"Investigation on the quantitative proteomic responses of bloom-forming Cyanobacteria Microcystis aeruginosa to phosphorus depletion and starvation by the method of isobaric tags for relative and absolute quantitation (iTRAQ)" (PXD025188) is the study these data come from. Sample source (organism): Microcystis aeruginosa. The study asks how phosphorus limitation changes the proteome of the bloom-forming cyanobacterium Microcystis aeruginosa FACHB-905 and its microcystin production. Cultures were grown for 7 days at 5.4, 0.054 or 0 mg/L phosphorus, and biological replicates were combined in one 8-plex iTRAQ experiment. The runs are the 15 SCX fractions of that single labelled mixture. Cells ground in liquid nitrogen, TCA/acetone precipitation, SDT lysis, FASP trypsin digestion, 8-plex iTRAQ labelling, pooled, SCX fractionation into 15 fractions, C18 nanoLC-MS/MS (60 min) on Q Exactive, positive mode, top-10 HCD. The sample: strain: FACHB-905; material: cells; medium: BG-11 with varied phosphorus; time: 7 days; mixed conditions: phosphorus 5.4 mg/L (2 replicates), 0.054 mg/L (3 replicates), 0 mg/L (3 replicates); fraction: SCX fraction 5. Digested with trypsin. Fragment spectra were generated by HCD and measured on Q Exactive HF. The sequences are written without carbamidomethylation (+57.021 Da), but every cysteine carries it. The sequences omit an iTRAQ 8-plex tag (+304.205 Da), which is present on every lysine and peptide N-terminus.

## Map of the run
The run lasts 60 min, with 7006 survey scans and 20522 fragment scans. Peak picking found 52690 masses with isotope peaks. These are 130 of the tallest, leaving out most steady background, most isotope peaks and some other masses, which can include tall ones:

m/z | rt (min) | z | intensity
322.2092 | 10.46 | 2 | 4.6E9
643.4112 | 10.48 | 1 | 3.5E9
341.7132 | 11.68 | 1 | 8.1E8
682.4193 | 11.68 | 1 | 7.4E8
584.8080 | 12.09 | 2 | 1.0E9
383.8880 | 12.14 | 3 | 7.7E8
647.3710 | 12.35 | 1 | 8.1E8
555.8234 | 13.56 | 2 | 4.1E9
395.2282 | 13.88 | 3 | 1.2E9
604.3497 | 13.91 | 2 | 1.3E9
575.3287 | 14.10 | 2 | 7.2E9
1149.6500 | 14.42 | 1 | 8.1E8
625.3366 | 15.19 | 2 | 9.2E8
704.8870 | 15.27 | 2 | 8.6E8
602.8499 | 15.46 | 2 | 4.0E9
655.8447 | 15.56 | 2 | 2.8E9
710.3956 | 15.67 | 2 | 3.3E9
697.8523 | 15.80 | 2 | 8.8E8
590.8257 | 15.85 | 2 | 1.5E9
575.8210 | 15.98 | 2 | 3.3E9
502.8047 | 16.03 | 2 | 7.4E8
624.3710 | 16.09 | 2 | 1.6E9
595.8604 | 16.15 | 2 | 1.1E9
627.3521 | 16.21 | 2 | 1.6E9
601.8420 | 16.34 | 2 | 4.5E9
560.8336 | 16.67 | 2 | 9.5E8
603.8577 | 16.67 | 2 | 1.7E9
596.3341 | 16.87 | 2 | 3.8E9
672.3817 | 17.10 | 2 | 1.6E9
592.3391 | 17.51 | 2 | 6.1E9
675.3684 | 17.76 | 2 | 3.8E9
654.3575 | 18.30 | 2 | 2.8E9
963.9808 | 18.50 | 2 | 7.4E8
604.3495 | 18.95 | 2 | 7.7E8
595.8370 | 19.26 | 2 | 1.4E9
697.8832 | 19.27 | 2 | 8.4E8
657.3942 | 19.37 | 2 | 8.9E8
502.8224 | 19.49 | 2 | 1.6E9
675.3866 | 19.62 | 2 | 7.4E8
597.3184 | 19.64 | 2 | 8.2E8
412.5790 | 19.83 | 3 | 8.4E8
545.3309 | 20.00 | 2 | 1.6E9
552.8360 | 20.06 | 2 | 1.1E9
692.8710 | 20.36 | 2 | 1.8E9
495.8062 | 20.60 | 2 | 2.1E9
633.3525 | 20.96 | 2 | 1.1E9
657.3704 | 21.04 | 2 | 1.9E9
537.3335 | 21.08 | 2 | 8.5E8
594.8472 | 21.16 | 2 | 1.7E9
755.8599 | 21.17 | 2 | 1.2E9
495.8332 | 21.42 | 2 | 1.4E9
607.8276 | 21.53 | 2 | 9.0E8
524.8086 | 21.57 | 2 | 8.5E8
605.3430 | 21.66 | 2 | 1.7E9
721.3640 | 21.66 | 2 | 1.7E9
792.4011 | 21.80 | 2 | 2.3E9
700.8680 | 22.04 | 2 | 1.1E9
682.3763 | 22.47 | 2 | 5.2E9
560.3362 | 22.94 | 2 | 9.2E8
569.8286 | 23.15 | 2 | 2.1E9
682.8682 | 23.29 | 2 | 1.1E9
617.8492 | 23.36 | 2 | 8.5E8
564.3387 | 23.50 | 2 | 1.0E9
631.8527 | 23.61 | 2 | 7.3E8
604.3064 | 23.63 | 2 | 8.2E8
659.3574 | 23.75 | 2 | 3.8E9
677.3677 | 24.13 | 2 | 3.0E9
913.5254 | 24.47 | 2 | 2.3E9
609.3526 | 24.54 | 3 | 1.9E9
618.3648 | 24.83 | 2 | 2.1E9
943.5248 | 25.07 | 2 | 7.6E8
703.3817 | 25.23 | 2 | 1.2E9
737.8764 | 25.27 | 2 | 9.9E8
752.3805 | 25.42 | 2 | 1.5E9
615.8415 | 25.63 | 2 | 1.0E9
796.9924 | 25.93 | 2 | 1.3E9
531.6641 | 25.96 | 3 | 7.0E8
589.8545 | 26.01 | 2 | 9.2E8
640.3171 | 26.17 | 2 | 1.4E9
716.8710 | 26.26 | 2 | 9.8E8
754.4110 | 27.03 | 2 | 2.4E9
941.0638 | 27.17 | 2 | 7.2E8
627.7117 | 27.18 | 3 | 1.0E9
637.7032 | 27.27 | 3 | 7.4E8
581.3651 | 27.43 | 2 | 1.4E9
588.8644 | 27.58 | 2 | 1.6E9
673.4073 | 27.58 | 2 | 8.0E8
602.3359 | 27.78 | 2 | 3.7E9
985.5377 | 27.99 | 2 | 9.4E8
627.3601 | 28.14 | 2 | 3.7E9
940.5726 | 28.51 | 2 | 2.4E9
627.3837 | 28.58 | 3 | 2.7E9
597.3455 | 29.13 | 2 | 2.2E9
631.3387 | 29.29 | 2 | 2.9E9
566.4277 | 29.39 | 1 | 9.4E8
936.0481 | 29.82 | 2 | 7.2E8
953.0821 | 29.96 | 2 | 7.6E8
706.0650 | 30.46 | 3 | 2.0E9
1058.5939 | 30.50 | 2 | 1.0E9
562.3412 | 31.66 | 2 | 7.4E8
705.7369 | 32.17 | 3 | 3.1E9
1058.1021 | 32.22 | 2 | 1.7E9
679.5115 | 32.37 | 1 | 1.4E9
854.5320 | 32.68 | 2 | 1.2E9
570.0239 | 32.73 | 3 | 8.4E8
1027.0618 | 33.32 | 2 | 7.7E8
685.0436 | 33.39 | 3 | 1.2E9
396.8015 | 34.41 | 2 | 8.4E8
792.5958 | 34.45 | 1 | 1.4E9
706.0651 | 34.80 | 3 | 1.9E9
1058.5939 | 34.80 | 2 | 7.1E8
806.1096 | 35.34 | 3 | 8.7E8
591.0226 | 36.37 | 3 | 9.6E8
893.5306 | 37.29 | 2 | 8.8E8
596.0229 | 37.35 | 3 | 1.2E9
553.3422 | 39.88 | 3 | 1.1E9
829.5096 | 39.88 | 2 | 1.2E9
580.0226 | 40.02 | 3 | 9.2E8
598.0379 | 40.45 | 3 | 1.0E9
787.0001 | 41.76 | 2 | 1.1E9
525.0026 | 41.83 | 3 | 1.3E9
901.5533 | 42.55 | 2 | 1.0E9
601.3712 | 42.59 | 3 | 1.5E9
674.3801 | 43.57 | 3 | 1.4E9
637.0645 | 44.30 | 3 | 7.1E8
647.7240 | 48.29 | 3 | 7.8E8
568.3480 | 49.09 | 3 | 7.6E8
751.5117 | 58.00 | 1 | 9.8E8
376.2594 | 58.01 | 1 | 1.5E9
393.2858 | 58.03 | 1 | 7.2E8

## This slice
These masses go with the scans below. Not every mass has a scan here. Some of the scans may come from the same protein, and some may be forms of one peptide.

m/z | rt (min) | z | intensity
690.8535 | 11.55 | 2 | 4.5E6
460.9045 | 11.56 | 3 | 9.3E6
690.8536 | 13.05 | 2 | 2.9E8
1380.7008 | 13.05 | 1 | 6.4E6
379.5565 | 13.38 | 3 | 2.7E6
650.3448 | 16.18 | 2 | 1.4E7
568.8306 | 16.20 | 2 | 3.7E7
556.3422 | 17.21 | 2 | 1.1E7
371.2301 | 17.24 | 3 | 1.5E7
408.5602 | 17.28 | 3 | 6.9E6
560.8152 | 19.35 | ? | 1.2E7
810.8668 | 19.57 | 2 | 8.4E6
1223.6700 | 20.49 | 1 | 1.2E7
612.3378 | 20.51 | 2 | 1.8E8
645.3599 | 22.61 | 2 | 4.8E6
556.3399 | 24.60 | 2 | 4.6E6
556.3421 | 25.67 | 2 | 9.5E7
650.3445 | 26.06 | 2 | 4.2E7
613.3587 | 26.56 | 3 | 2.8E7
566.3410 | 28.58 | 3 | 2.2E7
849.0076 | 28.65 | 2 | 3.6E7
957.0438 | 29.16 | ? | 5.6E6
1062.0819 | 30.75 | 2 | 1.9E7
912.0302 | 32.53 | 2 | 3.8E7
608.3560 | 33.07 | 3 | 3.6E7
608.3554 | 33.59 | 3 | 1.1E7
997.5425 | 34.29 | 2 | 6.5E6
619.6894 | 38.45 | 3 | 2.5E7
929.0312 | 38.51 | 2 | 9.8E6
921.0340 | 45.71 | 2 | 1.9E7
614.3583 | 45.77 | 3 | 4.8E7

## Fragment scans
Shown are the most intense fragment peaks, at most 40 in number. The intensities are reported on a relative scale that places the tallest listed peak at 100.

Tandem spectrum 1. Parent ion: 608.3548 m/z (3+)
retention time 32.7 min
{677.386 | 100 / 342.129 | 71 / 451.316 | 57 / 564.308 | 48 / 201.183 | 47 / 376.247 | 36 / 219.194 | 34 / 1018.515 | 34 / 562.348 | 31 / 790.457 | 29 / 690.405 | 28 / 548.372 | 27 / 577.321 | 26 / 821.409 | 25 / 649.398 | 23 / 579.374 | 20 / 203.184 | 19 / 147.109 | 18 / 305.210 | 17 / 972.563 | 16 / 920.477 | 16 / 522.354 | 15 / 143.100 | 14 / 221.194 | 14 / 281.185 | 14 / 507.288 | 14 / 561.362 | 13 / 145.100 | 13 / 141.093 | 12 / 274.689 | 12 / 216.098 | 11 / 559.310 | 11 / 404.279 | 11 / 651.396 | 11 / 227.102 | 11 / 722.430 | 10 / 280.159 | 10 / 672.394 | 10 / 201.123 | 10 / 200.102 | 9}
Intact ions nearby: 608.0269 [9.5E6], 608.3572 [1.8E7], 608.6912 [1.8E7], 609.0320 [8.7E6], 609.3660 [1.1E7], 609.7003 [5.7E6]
Marked peaks: y2^2 (274.689); whole tag (305.210); b1 (404.279); y1 (451.316); y2 (548.372); b6 (821.409); b7 (920.477)
Proposed sequence: VGGMGDVIGALPK as its M+1 isotope, 45%
Protein: Glycogen synthase (glgA, B0JPD7), if the peptide is right

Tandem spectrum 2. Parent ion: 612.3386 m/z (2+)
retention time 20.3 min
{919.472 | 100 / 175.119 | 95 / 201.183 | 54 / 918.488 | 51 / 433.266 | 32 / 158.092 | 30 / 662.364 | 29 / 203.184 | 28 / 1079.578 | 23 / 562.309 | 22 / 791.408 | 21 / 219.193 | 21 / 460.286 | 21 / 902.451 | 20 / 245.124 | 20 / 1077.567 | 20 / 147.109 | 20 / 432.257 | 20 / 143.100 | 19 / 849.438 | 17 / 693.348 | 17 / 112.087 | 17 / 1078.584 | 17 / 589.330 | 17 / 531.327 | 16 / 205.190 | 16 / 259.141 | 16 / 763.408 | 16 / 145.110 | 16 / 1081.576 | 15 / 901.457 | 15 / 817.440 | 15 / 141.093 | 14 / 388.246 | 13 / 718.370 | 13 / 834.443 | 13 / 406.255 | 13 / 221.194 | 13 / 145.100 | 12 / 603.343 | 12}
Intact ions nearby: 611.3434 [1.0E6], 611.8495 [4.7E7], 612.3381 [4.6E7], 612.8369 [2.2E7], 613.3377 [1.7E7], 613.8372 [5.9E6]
Marked peaks: imm(R-NH3) (112.087); y1-NH3 (158.092); y1 (175.119); y2-NH3 (245.124); y4 (432.257); b1 (433.266); y5 (531.327); b2 (562.309); p-H2O^2 (603.343); y6 (662.364); b3 (693.348); y7 (791.408); b5 (849.438)
Proposed sequence: QEMVGLSR, 99%
Protein: Photosystem II extrinsic protein (psbQ, B0JWU3)

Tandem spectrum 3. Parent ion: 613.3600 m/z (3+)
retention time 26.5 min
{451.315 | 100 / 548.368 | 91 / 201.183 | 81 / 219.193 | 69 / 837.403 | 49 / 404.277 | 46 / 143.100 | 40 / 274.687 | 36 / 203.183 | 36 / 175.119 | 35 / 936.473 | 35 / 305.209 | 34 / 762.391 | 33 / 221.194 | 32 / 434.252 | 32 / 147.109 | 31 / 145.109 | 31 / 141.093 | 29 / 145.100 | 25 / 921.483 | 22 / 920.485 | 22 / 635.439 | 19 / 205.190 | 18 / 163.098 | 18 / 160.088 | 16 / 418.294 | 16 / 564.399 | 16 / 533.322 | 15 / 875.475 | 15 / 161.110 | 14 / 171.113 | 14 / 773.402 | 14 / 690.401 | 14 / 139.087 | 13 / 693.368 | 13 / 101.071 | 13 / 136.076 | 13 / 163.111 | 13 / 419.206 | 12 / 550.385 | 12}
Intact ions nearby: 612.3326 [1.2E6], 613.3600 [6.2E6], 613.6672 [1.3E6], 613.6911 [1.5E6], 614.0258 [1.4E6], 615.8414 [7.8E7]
Marked peaks: y2^2 (274.687); whole tag (305.209); b1 (404.277); y1 (451.315); y2 (548.368); b6-CH4SO (773.402); b6 (837.403); b7 (936.473)
Proposed sequence: VGGM(ox)GDVIGALPK, 90%
Protein: Glycogen synthase (glgA, B0JPD7)

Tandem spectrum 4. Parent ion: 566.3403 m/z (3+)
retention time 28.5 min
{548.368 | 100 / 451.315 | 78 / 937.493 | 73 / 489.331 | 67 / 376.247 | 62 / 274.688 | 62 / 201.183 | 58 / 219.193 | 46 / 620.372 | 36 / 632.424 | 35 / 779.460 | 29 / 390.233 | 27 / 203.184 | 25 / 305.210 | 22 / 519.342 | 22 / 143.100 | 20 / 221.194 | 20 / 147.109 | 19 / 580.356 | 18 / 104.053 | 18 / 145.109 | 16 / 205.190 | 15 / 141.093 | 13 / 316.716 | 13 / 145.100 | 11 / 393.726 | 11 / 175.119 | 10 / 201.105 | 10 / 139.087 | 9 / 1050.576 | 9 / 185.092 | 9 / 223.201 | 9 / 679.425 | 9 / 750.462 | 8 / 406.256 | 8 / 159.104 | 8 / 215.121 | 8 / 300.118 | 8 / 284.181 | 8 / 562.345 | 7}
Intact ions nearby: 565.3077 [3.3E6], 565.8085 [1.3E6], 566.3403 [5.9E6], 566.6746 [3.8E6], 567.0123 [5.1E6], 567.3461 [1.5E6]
Marked peaks: imm(M) (104.053); y2^2 (274.688); whole tag (305.210); b1 (376.247); y1 (451.315); b2 (489.331); y2 (548.368); b3 (620.372); b6 (937.493); b7 (1050.576)
Proposed sequence: AIMTTDLVPK, 99%
Protein: Arginine biosynthesis bifunctional protein ArgJ (argJ, B0JYC7)

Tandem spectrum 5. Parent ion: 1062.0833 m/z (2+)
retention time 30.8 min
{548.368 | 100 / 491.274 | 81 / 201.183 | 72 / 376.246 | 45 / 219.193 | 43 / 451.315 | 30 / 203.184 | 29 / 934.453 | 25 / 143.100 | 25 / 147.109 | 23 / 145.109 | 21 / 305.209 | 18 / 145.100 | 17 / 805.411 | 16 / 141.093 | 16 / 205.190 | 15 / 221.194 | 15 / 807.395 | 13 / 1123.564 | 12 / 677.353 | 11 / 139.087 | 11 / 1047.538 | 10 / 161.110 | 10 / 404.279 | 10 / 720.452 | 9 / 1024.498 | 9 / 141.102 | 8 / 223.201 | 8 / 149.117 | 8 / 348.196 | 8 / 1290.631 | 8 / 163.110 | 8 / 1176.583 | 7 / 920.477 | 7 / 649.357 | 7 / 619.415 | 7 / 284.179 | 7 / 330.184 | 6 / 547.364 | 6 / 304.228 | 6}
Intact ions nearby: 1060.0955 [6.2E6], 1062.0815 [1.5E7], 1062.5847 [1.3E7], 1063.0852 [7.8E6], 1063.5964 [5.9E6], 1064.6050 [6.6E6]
Marked peaks: whole tag (305.209); b1 (376.246); y1 (451.315); b2 (491.274); y2 (548.368); a3 (649.357); b3 (677.353); y4 (720.452); b4 (805.411); b5 (934.453); b6 (1047.538); b7 (1176.583); b9 (1290.631)
Proposed sequence: ADWQEIEGGITAPK, 99%
Protein: Arginine biosynthesis bifunctional protein ArgJ (argJ, B0JYC7)

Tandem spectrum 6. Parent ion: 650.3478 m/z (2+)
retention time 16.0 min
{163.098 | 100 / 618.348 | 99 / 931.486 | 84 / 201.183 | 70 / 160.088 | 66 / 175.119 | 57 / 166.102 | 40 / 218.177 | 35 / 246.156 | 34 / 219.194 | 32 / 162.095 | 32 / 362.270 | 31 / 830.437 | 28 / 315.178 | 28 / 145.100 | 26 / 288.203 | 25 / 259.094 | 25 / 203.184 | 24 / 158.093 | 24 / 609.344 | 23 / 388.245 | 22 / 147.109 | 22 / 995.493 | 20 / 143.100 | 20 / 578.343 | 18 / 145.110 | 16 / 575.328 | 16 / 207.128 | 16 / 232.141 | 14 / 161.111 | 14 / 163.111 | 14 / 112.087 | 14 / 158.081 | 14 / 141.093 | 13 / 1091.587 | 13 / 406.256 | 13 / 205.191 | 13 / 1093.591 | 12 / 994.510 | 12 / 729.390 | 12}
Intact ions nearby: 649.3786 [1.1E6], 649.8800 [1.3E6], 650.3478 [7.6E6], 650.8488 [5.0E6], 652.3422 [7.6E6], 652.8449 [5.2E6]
Marked peaks: imm(R-NH3) (112.087); y1-NH3 (158.093); y1 (175.119); y2 (232.141); y3-CH4SO (315.178); b1 (406.256); b3 (578.343); p-CH4SO^2 (618.348); y7-CH4SO (729.390); y8-CH4SO (830.437)
Proposed sequence: TTAITEM(ox)GR, 90%
Protein: Arginine biosynthesis bifunctional protein ArgJ (argJ, B0JYC7)

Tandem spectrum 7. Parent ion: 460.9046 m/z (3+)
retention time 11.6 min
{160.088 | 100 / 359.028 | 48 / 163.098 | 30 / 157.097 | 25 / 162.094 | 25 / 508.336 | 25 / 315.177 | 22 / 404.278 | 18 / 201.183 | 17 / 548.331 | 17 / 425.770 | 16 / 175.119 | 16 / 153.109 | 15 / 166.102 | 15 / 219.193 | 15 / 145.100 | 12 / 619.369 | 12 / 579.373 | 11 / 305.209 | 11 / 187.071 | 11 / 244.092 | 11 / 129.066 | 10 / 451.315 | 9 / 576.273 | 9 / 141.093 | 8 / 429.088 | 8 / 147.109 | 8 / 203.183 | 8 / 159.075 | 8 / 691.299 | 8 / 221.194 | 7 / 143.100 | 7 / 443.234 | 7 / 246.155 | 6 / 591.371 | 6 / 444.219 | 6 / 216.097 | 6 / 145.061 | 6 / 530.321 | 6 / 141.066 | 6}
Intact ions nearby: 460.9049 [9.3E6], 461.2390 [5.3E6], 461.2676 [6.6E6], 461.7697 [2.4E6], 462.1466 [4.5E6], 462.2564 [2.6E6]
Marked peaks: y1 (175.119); SGA internal (216.097); y2 (246.155); whole tag (305.209); y3-H2O (315.177); b1 (404.278); y4-H2O (443.234); y4-NH3 (444.219); b3-H2O (530.321); b3 (548.331); y5 (576.273); a4 (591.371); b4 (619.369); y6 (691.299)
Proposed sequence: VSGAADDQSAR, 99%
Protein: Arginine biosynthesis bifunctional protein ArgJ (argJ, B0JYC7)

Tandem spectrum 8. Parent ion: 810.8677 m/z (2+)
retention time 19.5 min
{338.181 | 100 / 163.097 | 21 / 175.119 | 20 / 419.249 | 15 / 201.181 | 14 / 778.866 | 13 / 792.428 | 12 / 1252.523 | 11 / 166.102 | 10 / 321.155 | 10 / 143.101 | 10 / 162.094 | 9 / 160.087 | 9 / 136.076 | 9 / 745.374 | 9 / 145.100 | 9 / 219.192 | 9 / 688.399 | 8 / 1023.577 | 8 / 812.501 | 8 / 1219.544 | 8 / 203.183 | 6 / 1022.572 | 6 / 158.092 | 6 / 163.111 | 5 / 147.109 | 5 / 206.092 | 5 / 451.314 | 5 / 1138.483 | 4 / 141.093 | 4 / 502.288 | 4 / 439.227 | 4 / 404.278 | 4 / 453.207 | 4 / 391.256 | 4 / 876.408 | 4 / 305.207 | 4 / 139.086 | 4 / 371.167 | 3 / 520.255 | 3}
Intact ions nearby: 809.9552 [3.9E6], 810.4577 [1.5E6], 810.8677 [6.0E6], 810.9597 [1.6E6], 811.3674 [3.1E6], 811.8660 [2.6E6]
Marked peaks: imm(Y) (136.076); y1-NH3 (158.092); y1 (175.119); y2-NH3 (321.155); y2 (338.181); a1 (391.256); b1 (419.249); y3 (453.207); p-CH4SO^2 (778.866); y9-CH4SO (1138.483)
Proposed sequence: NMQDM(ox)VEDYR, 60%; else NM(ox)QDMVEDYR, 25%
The peaks do not settle the modification site.
Protein: Keratin, type II cytoskeletal 1 (KRT1, P04264, Homo sapiens) (or a close relative), a common contaminant

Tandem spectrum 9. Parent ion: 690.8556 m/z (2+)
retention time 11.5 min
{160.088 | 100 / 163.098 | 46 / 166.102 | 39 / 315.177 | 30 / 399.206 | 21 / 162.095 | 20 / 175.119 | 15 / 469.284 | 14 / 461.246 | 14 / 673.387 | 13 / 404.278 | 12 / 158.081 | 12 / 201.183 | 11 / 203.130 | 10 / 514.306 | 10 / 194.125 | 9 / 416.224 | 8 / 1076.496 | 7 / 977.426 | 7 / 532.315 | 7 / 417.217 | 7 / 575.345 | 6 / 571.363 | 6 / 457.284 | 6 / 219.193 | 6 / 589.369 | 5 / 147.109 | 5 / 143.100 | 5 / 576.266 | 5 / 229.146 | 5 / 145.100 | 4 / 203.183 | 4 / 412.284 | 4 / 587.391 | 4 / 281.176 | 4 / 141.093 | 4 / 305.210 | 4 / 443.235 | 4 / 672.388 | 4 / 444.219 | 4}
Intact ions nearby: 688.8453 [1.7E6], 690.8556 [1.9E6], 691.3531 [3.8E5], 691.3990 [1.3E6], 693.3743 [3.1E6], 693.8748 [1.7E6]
Same neutral mass as scan 7, in a different charge state and at about the same time. Shared peaks include that scan's b1, y1 and y5.
Marked peaks: y1 (175.119); whole tag (305.210); y3-H2O (315.177); b1 (404.278); y4-H2O (443.235); y4-NH3 (444.219); y4 (461.246); y5 (576.266); b5-H2O (672.388); y10 (977.426)
Proposed sequence: VSGAADDQSAR, 90%
Protein: Arginine biosynthesis bifunctional protein ArgJ (argJ, B0JYC7)

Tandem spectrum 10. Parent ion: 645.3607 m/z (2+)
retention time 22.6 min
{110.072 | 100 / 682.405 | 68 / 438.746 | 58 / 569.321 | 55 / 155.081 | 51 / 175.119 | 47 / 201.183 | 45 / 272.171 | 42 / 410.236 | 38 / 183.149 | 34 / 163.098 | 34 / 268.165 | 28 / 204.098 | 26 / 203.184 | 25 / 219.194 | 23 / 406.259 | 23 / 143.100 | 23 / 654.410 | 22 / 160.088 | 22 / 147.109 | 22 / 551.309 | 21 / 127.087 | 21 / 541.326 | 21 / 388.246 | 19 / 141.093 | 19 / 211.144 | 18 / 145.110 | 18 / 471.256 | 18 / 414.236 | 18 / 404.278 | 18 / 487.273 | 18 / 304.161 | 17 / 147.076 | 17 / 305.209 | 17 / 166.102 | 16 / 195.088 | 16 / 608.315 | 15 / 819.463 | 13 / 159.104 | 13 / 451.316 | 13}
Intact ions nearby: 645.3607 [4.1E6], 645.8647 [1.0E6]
Marked peaks: imm(H) (110.072); GP-CO internal (127.087); y1 (147.076); GP internal (155.081); PL-CO internal (183.149); HG internal (195.088); y2 (204.098); PL internal (211.144); GPL internal (268.165); whole tag (305.209); b1 (406.259); b4^2 (410.236); y4 (414.236); b5^2 (438.746); y5 (471.256); b6^2 (487.273); a2 (541.326); b2-H2O (551.309); b2 (569.321); y6 (608.315); a3 (654.410); b3 (682.405); b4 (819.463)
Proposed sequence: TYIHGPLGQ, 99%
Protein: Photosystem II extrinsic protein (psbQ, B0JWU3)

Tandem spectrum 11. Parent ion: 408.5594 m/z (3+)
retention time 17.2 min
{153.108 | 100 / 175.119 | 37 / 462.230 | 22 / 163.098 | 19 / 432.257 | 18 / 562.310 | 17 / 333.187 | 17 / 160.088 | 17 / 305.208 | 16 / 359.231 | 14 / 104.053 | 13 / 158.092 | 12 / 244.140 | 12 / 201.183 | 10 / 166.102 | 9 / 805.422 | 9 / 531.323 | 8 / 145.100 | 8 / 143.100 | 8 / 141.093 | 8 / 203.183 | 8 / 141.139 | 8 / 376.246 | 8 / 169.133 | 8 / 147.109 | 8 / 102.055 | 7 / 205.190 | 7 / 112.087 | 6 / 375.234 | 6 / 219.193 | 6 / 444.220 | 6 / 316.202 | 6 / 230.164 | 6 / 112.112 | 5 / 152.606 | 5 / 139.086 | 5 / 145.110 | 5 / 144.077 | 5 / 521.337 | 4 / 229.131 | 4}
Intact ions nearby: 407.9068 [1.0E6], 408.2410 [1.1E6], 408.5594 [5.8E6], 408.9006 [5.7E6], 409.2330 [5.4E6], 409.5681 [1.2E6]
Same neutral mass as scan 2, in a different charge state, but 3 min earlier. Recurring here: scan 2's b2, y1, y4 and y5.
Marked peaks: imm(E) (102.055); imm(M) (104.053); imm(R-NH3) (112.087); y1-NH3 (158.092); y1 (175.119); y2-H2O (244.140); y3 (375.234); y4 (432.257); y5 (531.323); b2 (562.310)
Proposed sequence: QEMVGLSR, 99%
Protein: Photosystem II extrinsic protein (psbQ, B0JWU3)

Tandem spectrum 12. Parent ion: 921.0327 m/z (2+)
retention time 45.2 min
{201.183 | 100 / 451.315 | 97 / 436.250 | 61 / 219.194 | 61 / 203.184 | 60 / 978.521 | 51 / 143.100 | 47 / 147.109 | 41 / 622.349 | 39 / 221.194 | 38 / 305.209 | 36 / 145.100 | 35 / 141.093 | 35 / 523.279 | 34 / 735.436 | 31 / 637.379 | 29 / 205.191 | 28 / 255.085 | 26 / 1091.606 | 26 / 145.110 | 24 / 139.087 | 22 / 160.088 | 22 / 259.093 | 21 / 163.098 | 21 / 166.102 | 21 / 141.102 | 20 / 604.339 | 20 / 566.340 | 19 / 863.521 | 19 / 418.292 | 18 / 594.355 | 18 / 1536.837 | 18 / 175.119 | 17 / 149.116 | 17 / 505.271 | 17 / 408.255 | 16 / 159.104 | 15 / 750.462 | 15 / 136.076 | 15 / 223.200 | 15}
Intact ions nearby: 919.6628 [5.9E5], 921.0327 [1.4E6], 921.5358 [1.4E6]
Marked peaks: whole tag (305.209); a1 (408.255); b1 (436.250); y1 (451.315); b2-H2O (505.271); b2 (523.279); y2 (566.340); a3 (594.355); b3-H2O (604.339); b3 (622.349); y3 (637.379); b4 (735.436); y4 (750.462); b6 (978.521); b7 (1091.606)
Proposed sequence: MSVLQDLIADK, 99%
Protein: Photosystem II extrinsic protein (psbQ, B0JWU3)

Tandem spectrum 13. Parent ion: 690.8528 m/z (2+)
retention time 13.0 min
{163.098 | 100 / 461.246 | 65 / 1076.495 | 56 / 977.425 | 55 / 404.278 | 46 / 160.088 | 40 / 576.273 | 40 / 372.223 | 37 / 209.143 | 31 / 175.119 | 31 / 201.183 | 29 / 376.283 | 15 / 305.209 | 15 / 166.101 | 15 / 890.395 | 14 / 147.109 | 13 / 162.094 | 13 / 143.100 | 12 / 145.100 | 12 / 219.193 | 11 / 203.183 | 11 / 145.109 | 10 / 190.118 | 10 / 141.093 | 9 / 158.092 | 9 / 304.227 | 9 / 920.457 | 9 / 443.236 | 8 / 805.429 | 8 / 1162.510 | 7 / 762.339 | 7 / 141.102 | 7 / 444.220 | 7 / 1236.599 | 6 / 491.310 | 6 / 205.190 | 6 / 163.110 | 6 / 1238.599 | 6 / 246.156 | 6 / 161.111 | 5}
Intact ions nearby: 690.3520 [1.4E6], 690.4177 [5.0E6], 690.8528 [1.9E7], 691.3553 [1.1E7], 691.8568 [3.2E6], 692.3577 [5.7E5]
Same neutral mass as scan 7, in a different charge state. Shared peaks include scan 7's b1, y1, y2 and y5.
Marked peaks: y1-NH3 (158.092); y1 (175.119); y2 (246.156); a1 (376.283); b1 (404.278); y4-H2O (443.236); y4-NH3 (444.220); y4 (461.246); b2 (491.310); y5 (576.273); y7 (762.339); b6 (805.429); y9 (890.395); b7 (920.457); y10 (977.425)
Proposed sequence: VSGAADDQSAR, 99%
Protein: Arginine biosynthesis bifunctional protein ArgJ (argJ, B0JYC7)

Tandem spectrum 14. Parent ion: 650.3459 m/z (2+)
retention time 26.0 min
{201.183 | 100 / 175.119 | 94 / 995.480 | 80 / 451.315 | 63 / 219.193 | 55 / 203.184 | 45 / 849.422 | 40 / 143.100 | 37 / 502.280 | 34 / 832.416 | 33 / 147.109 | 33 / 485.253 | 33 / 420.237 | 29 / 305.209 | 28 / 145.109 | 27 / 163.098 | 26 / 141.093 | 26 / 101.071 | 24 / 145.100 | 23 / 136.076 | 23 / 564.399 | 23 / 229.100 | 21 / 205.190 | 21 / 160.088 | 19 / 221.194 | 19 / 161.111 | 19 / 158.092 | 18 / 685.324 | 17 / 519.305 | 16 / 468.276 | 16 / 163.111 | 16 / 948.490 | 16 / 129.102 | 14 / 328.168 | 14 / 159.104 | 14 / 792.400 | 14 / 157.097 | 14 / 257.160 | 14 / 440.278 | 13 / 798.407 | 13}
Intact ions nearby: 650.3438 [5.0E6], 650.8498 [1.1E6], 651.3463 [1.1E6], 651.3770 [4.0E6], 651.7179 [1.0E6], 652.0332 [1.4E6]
Marked peaks: imm(Y) (136.076); y1-NH3 (158.092); y1 (175.119); y2-NH3 (257.160); PMV internal (328.168); a1 (440.278); b1 (468.276); y4-NH3 (485.253); y4 (502.280); b3 (685.324); b4 (798.407); y7 (832.416)
Proposed sequence: YGCIPMVR, 98%
Protein: Glycogen synthase (glgA, B0JPD7)

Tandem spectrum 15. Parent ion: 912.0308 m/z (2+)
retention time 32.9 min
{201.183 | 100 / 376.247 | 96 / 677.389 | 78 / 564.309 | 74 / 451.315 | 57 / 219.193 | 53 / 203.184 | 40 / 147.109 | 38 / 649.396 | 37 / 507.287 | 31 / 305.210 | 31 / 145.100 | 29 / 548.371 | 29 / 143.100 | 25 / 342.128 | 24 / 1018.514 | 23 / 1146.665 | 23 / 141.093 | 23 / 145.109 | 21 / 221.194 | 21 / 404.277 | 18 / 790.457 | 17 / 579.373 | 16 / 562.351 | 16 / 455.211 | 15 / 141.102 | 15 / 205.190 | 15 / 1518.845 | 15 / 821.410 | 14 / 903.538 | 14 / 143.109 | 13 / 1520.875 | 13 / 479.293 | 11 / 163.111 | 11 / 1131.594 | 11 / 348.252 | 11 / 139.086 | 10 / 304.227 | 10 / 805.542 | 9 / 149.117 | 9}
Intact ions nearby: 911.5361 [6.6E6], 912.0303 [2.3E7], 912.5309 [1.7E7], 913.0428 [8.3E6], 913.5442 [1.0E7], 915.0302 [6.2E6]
Marked peaks: b1 (404.277); y1 (451.315); y2 (548.371); b6 (821.410)
Proposed sequence: VGGMGDVIGALPK as its M+1 isotope, 35%
Protein: Glycogen synthase (glgA, B0JPD7), if the peptide is right

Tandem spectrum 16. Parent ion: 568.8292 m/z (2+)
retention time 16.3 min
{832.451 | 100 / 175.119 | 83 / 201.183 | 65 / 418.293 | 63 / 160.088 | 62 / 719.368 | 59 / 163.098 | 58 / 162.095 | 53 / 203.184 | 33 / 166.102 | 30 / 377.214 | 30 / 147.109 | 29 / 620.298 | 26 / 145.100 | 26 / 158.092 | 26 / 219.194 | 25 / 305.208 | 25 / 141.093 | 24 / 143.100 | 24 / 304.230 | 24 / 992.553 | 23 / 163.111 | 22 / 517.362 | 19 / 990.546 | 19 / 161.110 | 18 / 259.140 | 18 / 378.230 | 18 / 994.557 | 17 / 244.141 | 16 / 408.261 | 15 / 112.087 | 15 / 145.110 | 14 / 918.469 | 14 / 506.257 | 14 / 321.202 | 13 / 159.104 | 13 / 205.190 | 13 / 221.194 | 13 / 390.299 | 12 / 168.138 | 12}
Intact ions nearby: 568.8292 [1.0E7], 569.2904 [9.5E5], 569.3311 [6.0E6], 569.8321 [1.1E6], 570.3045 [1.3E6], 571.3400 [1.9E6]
Marked peaks: imm(R-NH3) (112.087); y1-NH3 (158.092); y1 (175.119); y2-NH3 (259.140); y3 (377.214); a1 (390.299); b1 (418.293); y4 (506.257); b2 (517.362); y5 (620.298); y6 (719.368)
Proposed sequence: IVNETTR, 99%
Protein: Cell shape-determining protein MreB (mreB, B0JQ05)

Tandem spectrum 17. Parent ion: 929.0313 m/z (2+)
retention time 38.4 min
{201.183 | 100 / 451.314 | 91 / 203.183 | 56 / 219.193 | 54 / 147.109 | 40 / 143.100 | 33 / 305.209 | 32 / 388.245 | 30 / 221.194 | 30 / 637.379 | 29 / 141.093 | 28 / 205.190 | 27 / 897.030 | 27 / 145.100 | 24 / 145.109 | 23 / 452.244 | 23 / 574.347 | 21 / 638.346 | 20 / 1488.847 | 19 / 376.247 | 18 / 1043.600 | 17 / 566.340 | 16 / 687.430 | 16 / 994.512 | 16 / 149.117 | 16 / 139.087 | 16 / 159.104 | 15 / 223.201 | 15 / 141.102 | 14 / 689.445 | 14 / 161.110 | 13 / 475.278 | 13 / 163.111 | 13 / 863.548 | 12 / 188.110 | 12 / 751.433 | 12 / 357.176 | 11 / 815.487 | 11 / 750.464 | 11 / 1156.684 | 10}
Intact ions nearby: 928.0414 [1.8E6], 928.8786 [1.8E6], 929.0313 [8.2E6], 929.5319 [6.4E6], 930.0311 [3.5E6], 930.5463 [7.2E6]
Compared with scan 12, the neutral mass is about 16.00 Da heavier. The peaks in common include that scan's y1, y2, y3 and y4. Moved by the same mass: that scan's b1 to 452.244, b3 to 638.346, b4 to 751.433, b6 to 994.512.
Marked peaks: whole tag (305.209); LQD internal (357.176); y1 (451.314); b1 (452.244); b2-CH4SO (475.278); y2 (566.340); b3-CH4SO (574.347); y3 (637.379); b3 (638.346); b4-CH4SO (687.430); y4 (750.464); b4 (751.433); b5-CH4SO (815.487); y5 (863.548); p-CH4SO^2 (897.030); b6 (994.512); b7-CH4SO (1043.600); b8-CH4SO (1156.684)
Proposed sequence: M(ox)SVLQDLIADK, 99%
Protein: Photosystem II extrinsic protein (psbQ, B0JWU3)

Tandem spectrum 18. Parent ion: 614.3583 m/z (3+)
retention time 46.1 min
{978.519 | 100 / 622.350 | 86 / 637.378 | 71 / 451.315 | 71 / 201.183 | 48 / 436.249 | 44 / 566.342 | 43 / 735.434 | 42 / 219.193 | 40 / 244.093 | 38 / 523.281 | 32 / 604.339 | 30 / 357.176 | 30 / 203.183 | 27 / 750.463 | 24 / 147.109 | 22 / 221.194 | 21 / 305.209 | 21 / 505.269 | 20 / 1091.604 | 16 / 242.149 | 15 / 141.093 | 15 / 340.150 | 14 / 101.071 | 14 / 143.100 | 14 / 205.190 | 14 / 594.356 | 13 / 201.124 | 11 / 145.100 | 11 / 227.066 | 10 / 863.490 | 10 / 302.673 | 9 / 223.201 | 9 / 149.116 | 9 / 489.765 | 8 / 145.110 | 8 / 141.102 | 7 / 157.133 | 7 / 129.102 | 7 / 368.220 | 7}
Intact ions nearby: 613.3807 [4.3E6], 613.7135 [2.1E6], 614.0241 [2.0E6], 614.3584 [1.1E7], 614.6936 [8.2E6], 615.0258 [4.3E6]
The same neutral mass as scan 12, at another charge. The peaks in common include that scan's b3, b4, b6, b7, y1, y2, y3 and y4.
Marked peaks: imm(Q) (101.071); LQ internal (242.149); QD internal (244.093); whole tag (305.209); LQD internal (357.176); b1 (436.249); y1 (451.315); b2-H2O (505.269); b2 (523.281); y2 (566.342); a3 (594.356); b3-H2O (604.339); b3 (622.350); y3 (637.378); b4 (735.434); y4 (750.463); b5 (863.490); b6 (978.519); b7 (1091.604)
Proposed sequence: MSVLQDLIADK, 99%
Protein: Photosystem II extrinsic protein (psbQ, B0JWU3)

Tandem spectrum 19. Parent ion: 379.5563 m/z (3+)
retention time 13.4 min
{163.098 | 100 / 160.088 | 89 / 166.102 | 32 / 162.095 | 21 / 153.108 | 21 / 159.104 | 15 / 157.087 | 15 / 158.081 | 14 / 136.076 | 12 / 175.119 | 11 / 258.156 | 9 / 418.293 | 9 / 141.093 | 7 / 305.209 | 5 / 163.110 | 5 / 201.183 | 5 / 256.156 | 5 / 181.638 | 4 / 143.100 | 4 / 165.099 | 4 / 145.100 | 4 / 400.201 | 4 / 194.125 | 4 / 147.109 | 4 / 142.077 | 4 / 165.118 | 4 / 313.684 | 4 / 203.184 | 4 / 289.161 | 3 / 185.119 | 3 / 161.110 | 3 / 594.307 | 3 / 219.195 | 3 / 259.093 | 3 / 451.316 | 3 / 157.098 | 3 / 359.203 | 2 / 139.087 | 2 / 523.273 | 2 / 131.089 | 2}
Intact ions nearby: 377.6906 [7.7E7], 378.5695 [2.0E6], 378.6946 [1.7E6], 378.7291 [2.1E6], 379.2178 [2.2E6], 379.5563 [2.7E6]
Marked peaks: y1 (175.119); y2-H2O (258.156); y3-H2O (359.203); b1 (418.293)
Proposed sequence: IVNETTR, 80%
Protein: Cell shape-determining protein MreB (mreB, B0JQ05), if the peptide is right

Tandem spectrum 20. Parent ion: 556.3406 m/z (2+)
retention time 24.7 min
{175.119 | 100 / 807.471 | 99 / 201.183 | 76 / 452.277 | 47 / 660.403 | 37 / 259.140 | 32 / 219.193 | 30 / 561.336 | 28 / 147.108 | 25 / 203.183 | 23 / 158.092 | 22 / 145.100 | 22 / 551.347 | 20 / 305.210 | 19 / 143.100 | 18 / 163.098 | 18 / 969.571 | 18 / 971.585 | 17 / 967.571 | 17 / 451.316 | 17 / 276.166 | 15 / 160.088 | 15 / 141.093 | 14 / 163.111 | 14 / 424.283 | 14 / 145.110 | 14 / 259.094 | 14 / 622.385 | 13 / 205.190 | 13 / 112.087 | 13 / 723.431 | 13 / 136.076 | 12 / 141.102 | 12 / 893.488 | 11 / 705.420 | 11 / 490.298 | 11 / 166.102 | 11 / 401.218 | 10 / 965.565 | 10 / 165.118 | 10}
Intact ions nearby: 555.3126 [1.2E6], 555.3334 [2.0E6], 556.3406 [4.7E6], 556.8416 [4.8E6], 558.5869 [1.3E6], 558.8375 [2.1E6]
Marked peaks: imm(R-NH3) (112.087); y1-NH3 (158.092); y1 (175.119); y2-NH3 (259.140); y2 (276.166); whole tag (305.210); a1 (424.283); b1 (452.277); y4 (490.298); b2 (551.347); y5 (561.336); b3 (622.385); y6 (660.403); b4-H2O (705.420); b4 (723.431)
Proposed sequence: FVATITR, 99%
Protein: Large ribosomal subunit protein uL11 (rplK, B0JNQ4)

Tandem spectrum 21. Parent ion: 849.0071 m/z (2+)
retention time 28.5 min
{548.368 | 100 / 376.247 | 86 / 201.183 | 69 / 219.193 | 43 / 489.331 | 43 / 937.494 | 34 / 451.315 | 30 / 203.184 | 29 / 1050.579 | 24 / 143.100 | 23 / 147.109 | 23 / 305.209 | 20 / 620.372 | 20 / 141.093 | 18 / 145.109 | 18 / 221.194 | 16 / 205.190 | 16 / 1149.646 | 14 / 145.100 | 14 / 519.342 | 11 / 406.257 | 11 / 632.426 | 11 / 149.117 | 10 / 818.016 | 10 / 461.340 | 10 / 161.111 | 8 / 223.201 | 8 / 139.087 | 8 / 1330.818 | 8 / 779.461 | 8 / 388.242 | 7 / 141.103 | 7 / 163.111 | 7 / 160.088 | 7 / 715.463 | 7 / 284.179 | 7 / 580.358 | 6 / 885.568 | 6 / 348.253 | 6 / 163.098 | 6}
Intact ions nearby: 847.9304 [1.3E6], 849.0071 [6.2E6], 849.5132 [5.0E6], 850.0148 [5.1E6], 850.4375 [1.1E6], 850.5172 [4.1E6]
The same neutral mass as scan 4, at another charge and at about the same time. The peaks in common include scan 4's b1, b2, b3, b6, b7, y1 and y2.
Marked peaks: whole tag (305.209); a1 (348.253); b1 (376.247); y1 (451.315); a2 (461.340); b2 (489.331); y2 (548.368); b3 (620.372); b6 (937.494); b7 (1050.579); b8 (1149.646)
Proposed sequence: AIMTTDLVPK, 99%
Protein: Arginine biosynthesis bifunctional protein ArgJ (argJ, B0JYC7)

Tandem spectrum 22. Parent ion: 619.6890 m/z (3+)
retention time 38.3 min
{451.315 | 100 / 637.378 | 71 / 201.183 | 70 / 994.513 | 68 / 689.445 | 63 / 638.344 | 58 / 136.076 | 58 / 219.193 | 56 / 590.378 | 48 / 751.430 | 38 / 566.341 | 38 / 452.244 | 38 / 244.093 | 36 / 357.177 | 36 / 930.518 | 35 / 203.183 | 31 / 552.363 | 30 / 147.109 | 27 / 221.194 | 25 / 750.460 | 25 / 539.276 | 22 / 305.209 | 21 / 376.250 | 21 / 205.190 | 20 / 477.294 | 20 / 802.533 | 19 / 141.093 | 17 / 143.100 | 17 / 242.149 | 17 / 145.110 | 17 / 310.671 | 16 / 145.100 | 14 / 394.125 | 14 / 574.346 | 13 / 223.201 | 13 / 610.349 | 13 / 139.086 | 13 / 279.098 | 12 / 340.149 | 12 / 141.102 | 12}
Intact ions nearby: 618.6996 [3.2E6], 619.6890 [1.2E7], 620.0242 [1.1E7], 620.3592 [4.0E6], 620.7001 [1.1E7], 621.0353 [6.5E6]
Same neutral mass as scan 17, at another charge and at about the same time. Recurring here: that scan's b1, b3, b4, b6, y1, y2, y3 and y4.
Marked peaks: whole tag (305.209); LQD internal (357.177); y1 (451.315); b1 (452.244); b2 (539.276); y2 (566.341); b3-CH4SO (574.346); a3 (610.349); y3 (637.378); b3 (638.344); y4 (750.460); b4 (751.430); b6-CH4SO (930.518); b6 (994.513)
Proposed sequence: M(ox)SVLQDLIADK, 99%
Protein: Photosystem II extrinsic protein (psbQ, B0JWU3)

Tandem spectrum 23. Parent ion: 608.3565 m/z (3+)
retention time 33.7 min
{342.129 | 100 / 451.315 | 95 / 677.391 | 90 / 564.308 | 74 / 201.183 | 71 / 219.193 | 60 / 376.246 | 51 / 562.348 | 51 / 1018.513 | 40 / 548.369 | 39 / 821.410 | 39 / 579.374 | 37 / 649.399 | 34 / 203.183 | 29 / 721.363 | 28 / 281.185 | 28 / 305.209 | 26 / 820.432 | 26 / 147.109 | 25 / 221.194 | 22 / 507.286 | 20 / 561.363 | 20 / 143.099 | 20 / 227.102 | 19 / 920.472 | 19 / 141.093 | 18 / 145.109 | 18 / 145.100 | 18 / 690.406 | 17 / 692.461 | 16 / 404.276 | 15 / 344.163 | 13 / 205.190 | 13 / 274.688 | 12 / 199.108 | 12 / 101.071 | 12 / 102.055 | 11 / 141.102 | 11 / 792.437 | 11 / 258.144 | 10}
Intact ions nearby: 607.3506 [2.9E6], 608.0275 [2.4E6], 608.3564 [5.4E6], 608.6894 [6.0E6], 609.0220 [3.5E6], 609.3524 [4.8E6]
Marked peaks: y2^2 (274.688); whole tag (305.209); b1 (404.276); y1 (451.315); y2 (548.369); b6 (821.410); b7 (920.472)
Proposed sequence: VGGMGDVIGALPK as its M+1 isotope, 55%
Protein: Glycogen synthase (glgA, B0JPD7), if the peptide is right

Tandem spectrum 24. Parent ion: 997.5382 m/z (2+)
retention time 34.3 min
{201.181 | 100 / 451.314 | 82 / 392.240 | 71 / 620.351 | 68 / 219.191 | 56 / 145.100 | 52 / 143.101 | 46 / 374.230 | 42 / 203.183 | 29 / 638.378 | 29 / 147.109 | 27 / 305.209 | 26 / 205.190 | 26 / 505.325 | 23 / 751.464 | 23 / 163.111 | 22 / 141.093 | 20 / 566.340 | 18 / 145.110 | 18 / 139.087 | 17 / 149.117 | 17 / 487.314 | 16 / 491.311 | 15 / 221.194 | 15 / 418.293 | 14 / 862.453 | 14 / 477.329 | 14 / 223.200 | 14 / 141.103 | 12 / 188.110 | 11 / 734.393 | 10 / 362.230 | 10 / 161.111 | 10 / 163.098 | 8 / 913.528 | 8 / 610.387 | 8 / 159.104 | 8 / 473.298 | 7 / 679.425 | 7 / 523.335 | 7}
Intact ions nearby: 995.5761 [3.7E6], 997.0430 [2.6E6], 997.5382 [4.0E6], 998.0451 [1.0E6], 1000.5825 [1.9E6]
Marked peaks: whole tag (305.209); b1 (392.240); y1 (451.314); a2 (477.329); b2-H2O (487.314); b2 (505.325); y2 (566.340); b3 (620.351); y3 (679.425); b4 (734.393); b5 (862.453); y5 (913.528)
Proposed sequence: SLN(deam)NQFASFIDK as its M+1 isotope, 90%
Protein: Keratin, type II cytoskeletal 1 (KRT1, P04264, Homo sapiens) (or a close relative), a common contaminant

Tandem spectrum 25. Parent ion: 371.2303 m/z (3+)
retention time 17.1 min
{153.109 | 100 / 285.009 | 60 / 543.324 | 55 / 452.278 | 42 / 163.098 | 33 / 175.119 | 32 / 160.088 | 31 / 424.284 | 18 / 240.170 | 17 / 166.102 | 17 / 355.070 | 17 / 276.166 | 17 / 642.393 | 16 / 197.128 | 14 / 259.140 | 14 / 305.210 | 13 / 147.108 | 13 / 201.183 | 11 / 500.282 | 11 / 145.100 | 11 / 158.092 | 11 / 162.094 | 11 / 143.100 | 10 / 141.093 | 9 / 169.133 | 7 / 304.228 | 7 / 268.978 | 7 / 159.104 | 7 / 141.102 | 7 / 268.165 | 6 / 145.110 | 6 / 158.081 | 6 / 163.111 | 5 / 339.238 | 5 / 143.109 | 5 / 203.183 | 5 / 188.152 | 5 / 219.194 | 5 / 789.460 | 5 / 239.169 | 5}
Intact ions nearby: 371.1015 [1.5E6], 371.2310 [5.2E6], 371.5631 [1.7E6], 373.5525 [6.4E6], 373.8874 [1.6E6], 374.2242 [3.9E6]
The same neutral mass as scan 20, at another charge, but 8 min earlier. Recurring here: that scan's b1, y1 and y2.
Marked peaks: y1-NH3 (158.092); y1 (175.119); y2-NH3 (259.140); y2 (276.166); whole tag (305.210); a1 (424.284); b1 (452.278); y5-H2O (543.324); y6-H2O (642.393)
Proposed sequence: FVATITR, 95%
Protein: Large ribosomal subunit protein uL11 (rplK, B0JNQ4)

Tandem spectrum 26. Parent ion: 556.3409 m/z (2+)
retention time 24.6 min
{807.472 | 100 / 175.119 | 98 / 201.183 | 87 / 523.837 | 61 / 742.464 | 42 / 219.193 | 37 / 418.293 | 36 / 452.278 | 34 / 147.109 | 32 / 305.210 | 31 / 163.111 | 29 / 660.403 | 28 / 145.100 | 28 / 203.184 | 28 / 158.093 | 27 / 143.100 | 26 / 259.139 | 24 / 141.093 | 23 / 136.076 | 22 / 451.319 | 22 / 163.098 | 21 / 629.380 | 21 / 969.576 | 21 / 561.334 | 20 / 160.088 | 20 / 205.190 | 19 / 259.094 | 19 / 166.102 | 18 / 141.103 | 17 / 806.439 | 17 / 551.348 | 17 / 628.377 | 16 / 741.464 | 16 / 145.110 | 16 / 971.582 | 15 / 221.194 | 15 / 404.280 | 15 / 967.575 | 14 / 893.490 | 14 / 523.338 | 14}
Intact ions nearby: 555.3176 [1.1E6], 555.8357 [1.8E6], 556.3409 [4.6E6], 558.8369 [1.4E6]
The same precursor as scan 20 and at about the same time. The peaks in common include scan 20's b1, b2, y1, y5 and y6.
Marked peaks: y1-NH3 (158.093); y1 (175.119); y2-NH3 (259.139); whole tag (305.210); b1 (452.278); b2 (551.348); y5 (561.334); y6 (660.403)
Proposed sequence: FVATITR, 90%
Protein: Large ribosomal subunit protein uL11 (rplK, B0JNQ4)

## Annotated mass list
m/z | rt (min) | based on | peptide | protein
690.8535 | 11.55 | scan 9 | VSGAADDQSAR | argJ
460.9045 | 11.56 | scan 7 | VSGAADDQSAR | argJ
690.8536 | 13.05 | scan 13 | VSGAADDQSAR | argJ
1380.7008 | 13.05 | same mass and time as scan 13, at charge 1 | VSGAADDQSAR | argJ
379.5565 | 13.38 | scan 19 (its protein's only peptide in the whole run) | IVNETTR (uncertain) | mreB, if the peptide is right (rests on one peptide)
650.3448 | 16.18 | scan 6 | TTAITEM(ox)GR | argJ
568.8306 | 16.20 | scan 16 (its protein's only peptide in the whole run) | IVNETTR | mreB (rests on one peptide)
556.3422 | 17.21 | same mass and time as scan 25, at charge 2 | FVATITR | rplK
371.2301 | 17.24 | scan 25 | FVATITR | rplK
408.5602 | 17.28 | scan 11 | QEMVGLSR | psbQ
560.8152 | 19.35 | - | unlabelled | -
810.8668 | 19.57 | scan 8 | NMQDM(ox)VEDYR (site uncertain) | KRT1 of Homo sapiens (or a close relative), a contaminant
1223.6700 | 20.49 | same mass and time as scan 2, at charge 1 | QEMVGLSR | psbQ
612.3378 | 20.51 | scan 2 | QEMVGLSR | psbQ
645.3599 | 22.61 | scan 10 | TYIHGPLGQ | psbQ
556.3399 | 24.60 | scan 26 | FVATITR | rplK
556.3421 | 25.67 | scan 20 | FVATITR | rplK
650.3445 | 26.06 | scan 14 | YGCIPMVR | glgA
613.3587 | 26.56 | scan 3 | VGGM(ox)GDVIGALPK | glgA
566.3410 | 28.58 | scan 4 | AIMTTDLVPK | argJ
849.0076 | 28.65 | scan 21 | AIMTTDLVPK | argJ
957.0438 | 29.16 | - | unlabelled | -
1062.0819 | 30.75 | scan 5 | ADWQEIEGGITAPK | argJ
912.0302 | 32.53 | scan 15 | VGGMGDVIGALPK as its M+1 isotope (only a guess) | glgA, if the peptide is right
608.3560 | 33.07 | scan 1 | VGGMGDVIGALPK as its M+1 isotope (only a guess) | glgA, if the peptide is right
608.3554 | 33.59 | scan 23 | VGGMGDVIGALPK as its M+1 isotope (uncertain) | glgA, if the peptide is right
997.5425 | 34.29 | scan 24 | SLN(deam)NQFASFIDK as its M+1 isotope | KRT1 of Homo sapiens (or a close relative), a contaminant
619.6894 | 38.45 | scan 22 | M(ox)SVLQDLIADK | psbQ
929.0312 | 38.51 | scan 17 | M(ox)SVLQDLIADK | psbQ
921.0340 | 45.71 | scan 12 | MSVLQDLIADK | psbQ
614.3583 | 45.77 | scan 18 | MSVLQDLIADK | psbQ

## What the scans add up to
- Scans 2, 10, 11, 12, 17, 18 and 22: 3 peptides of Photosystem II extrinsic protein (psbQ, B0JWU3). These scans cover residues 55-65, 72-80 and 83-90 of its 146 residues.
- Scans 3 and 14: 2 peptides of Glycogen synthase (glgA, B0JPD7). These scans cover residues 16-28 and 370-377 of its 475 residues. Scans 1, 15 and 23 may belong here too.
- Scans 4, 5, 6, 7, 9, 13 and 21: 4 peptides of Arginine biosynthesis bifunctional protein ArgJ (argJ, B0JYC7). These scans cover residues 2-15, 151-160, 244-252 and 287-297 of its 413 residues.
- Scans 8 and 24: 2 peptides of Keratin, type II cytoskeletal 1 (KRT1, P04264, Homo sapiens), a common contaminant. These scans cover residues 186-197 and 258-267 of its 644 residues.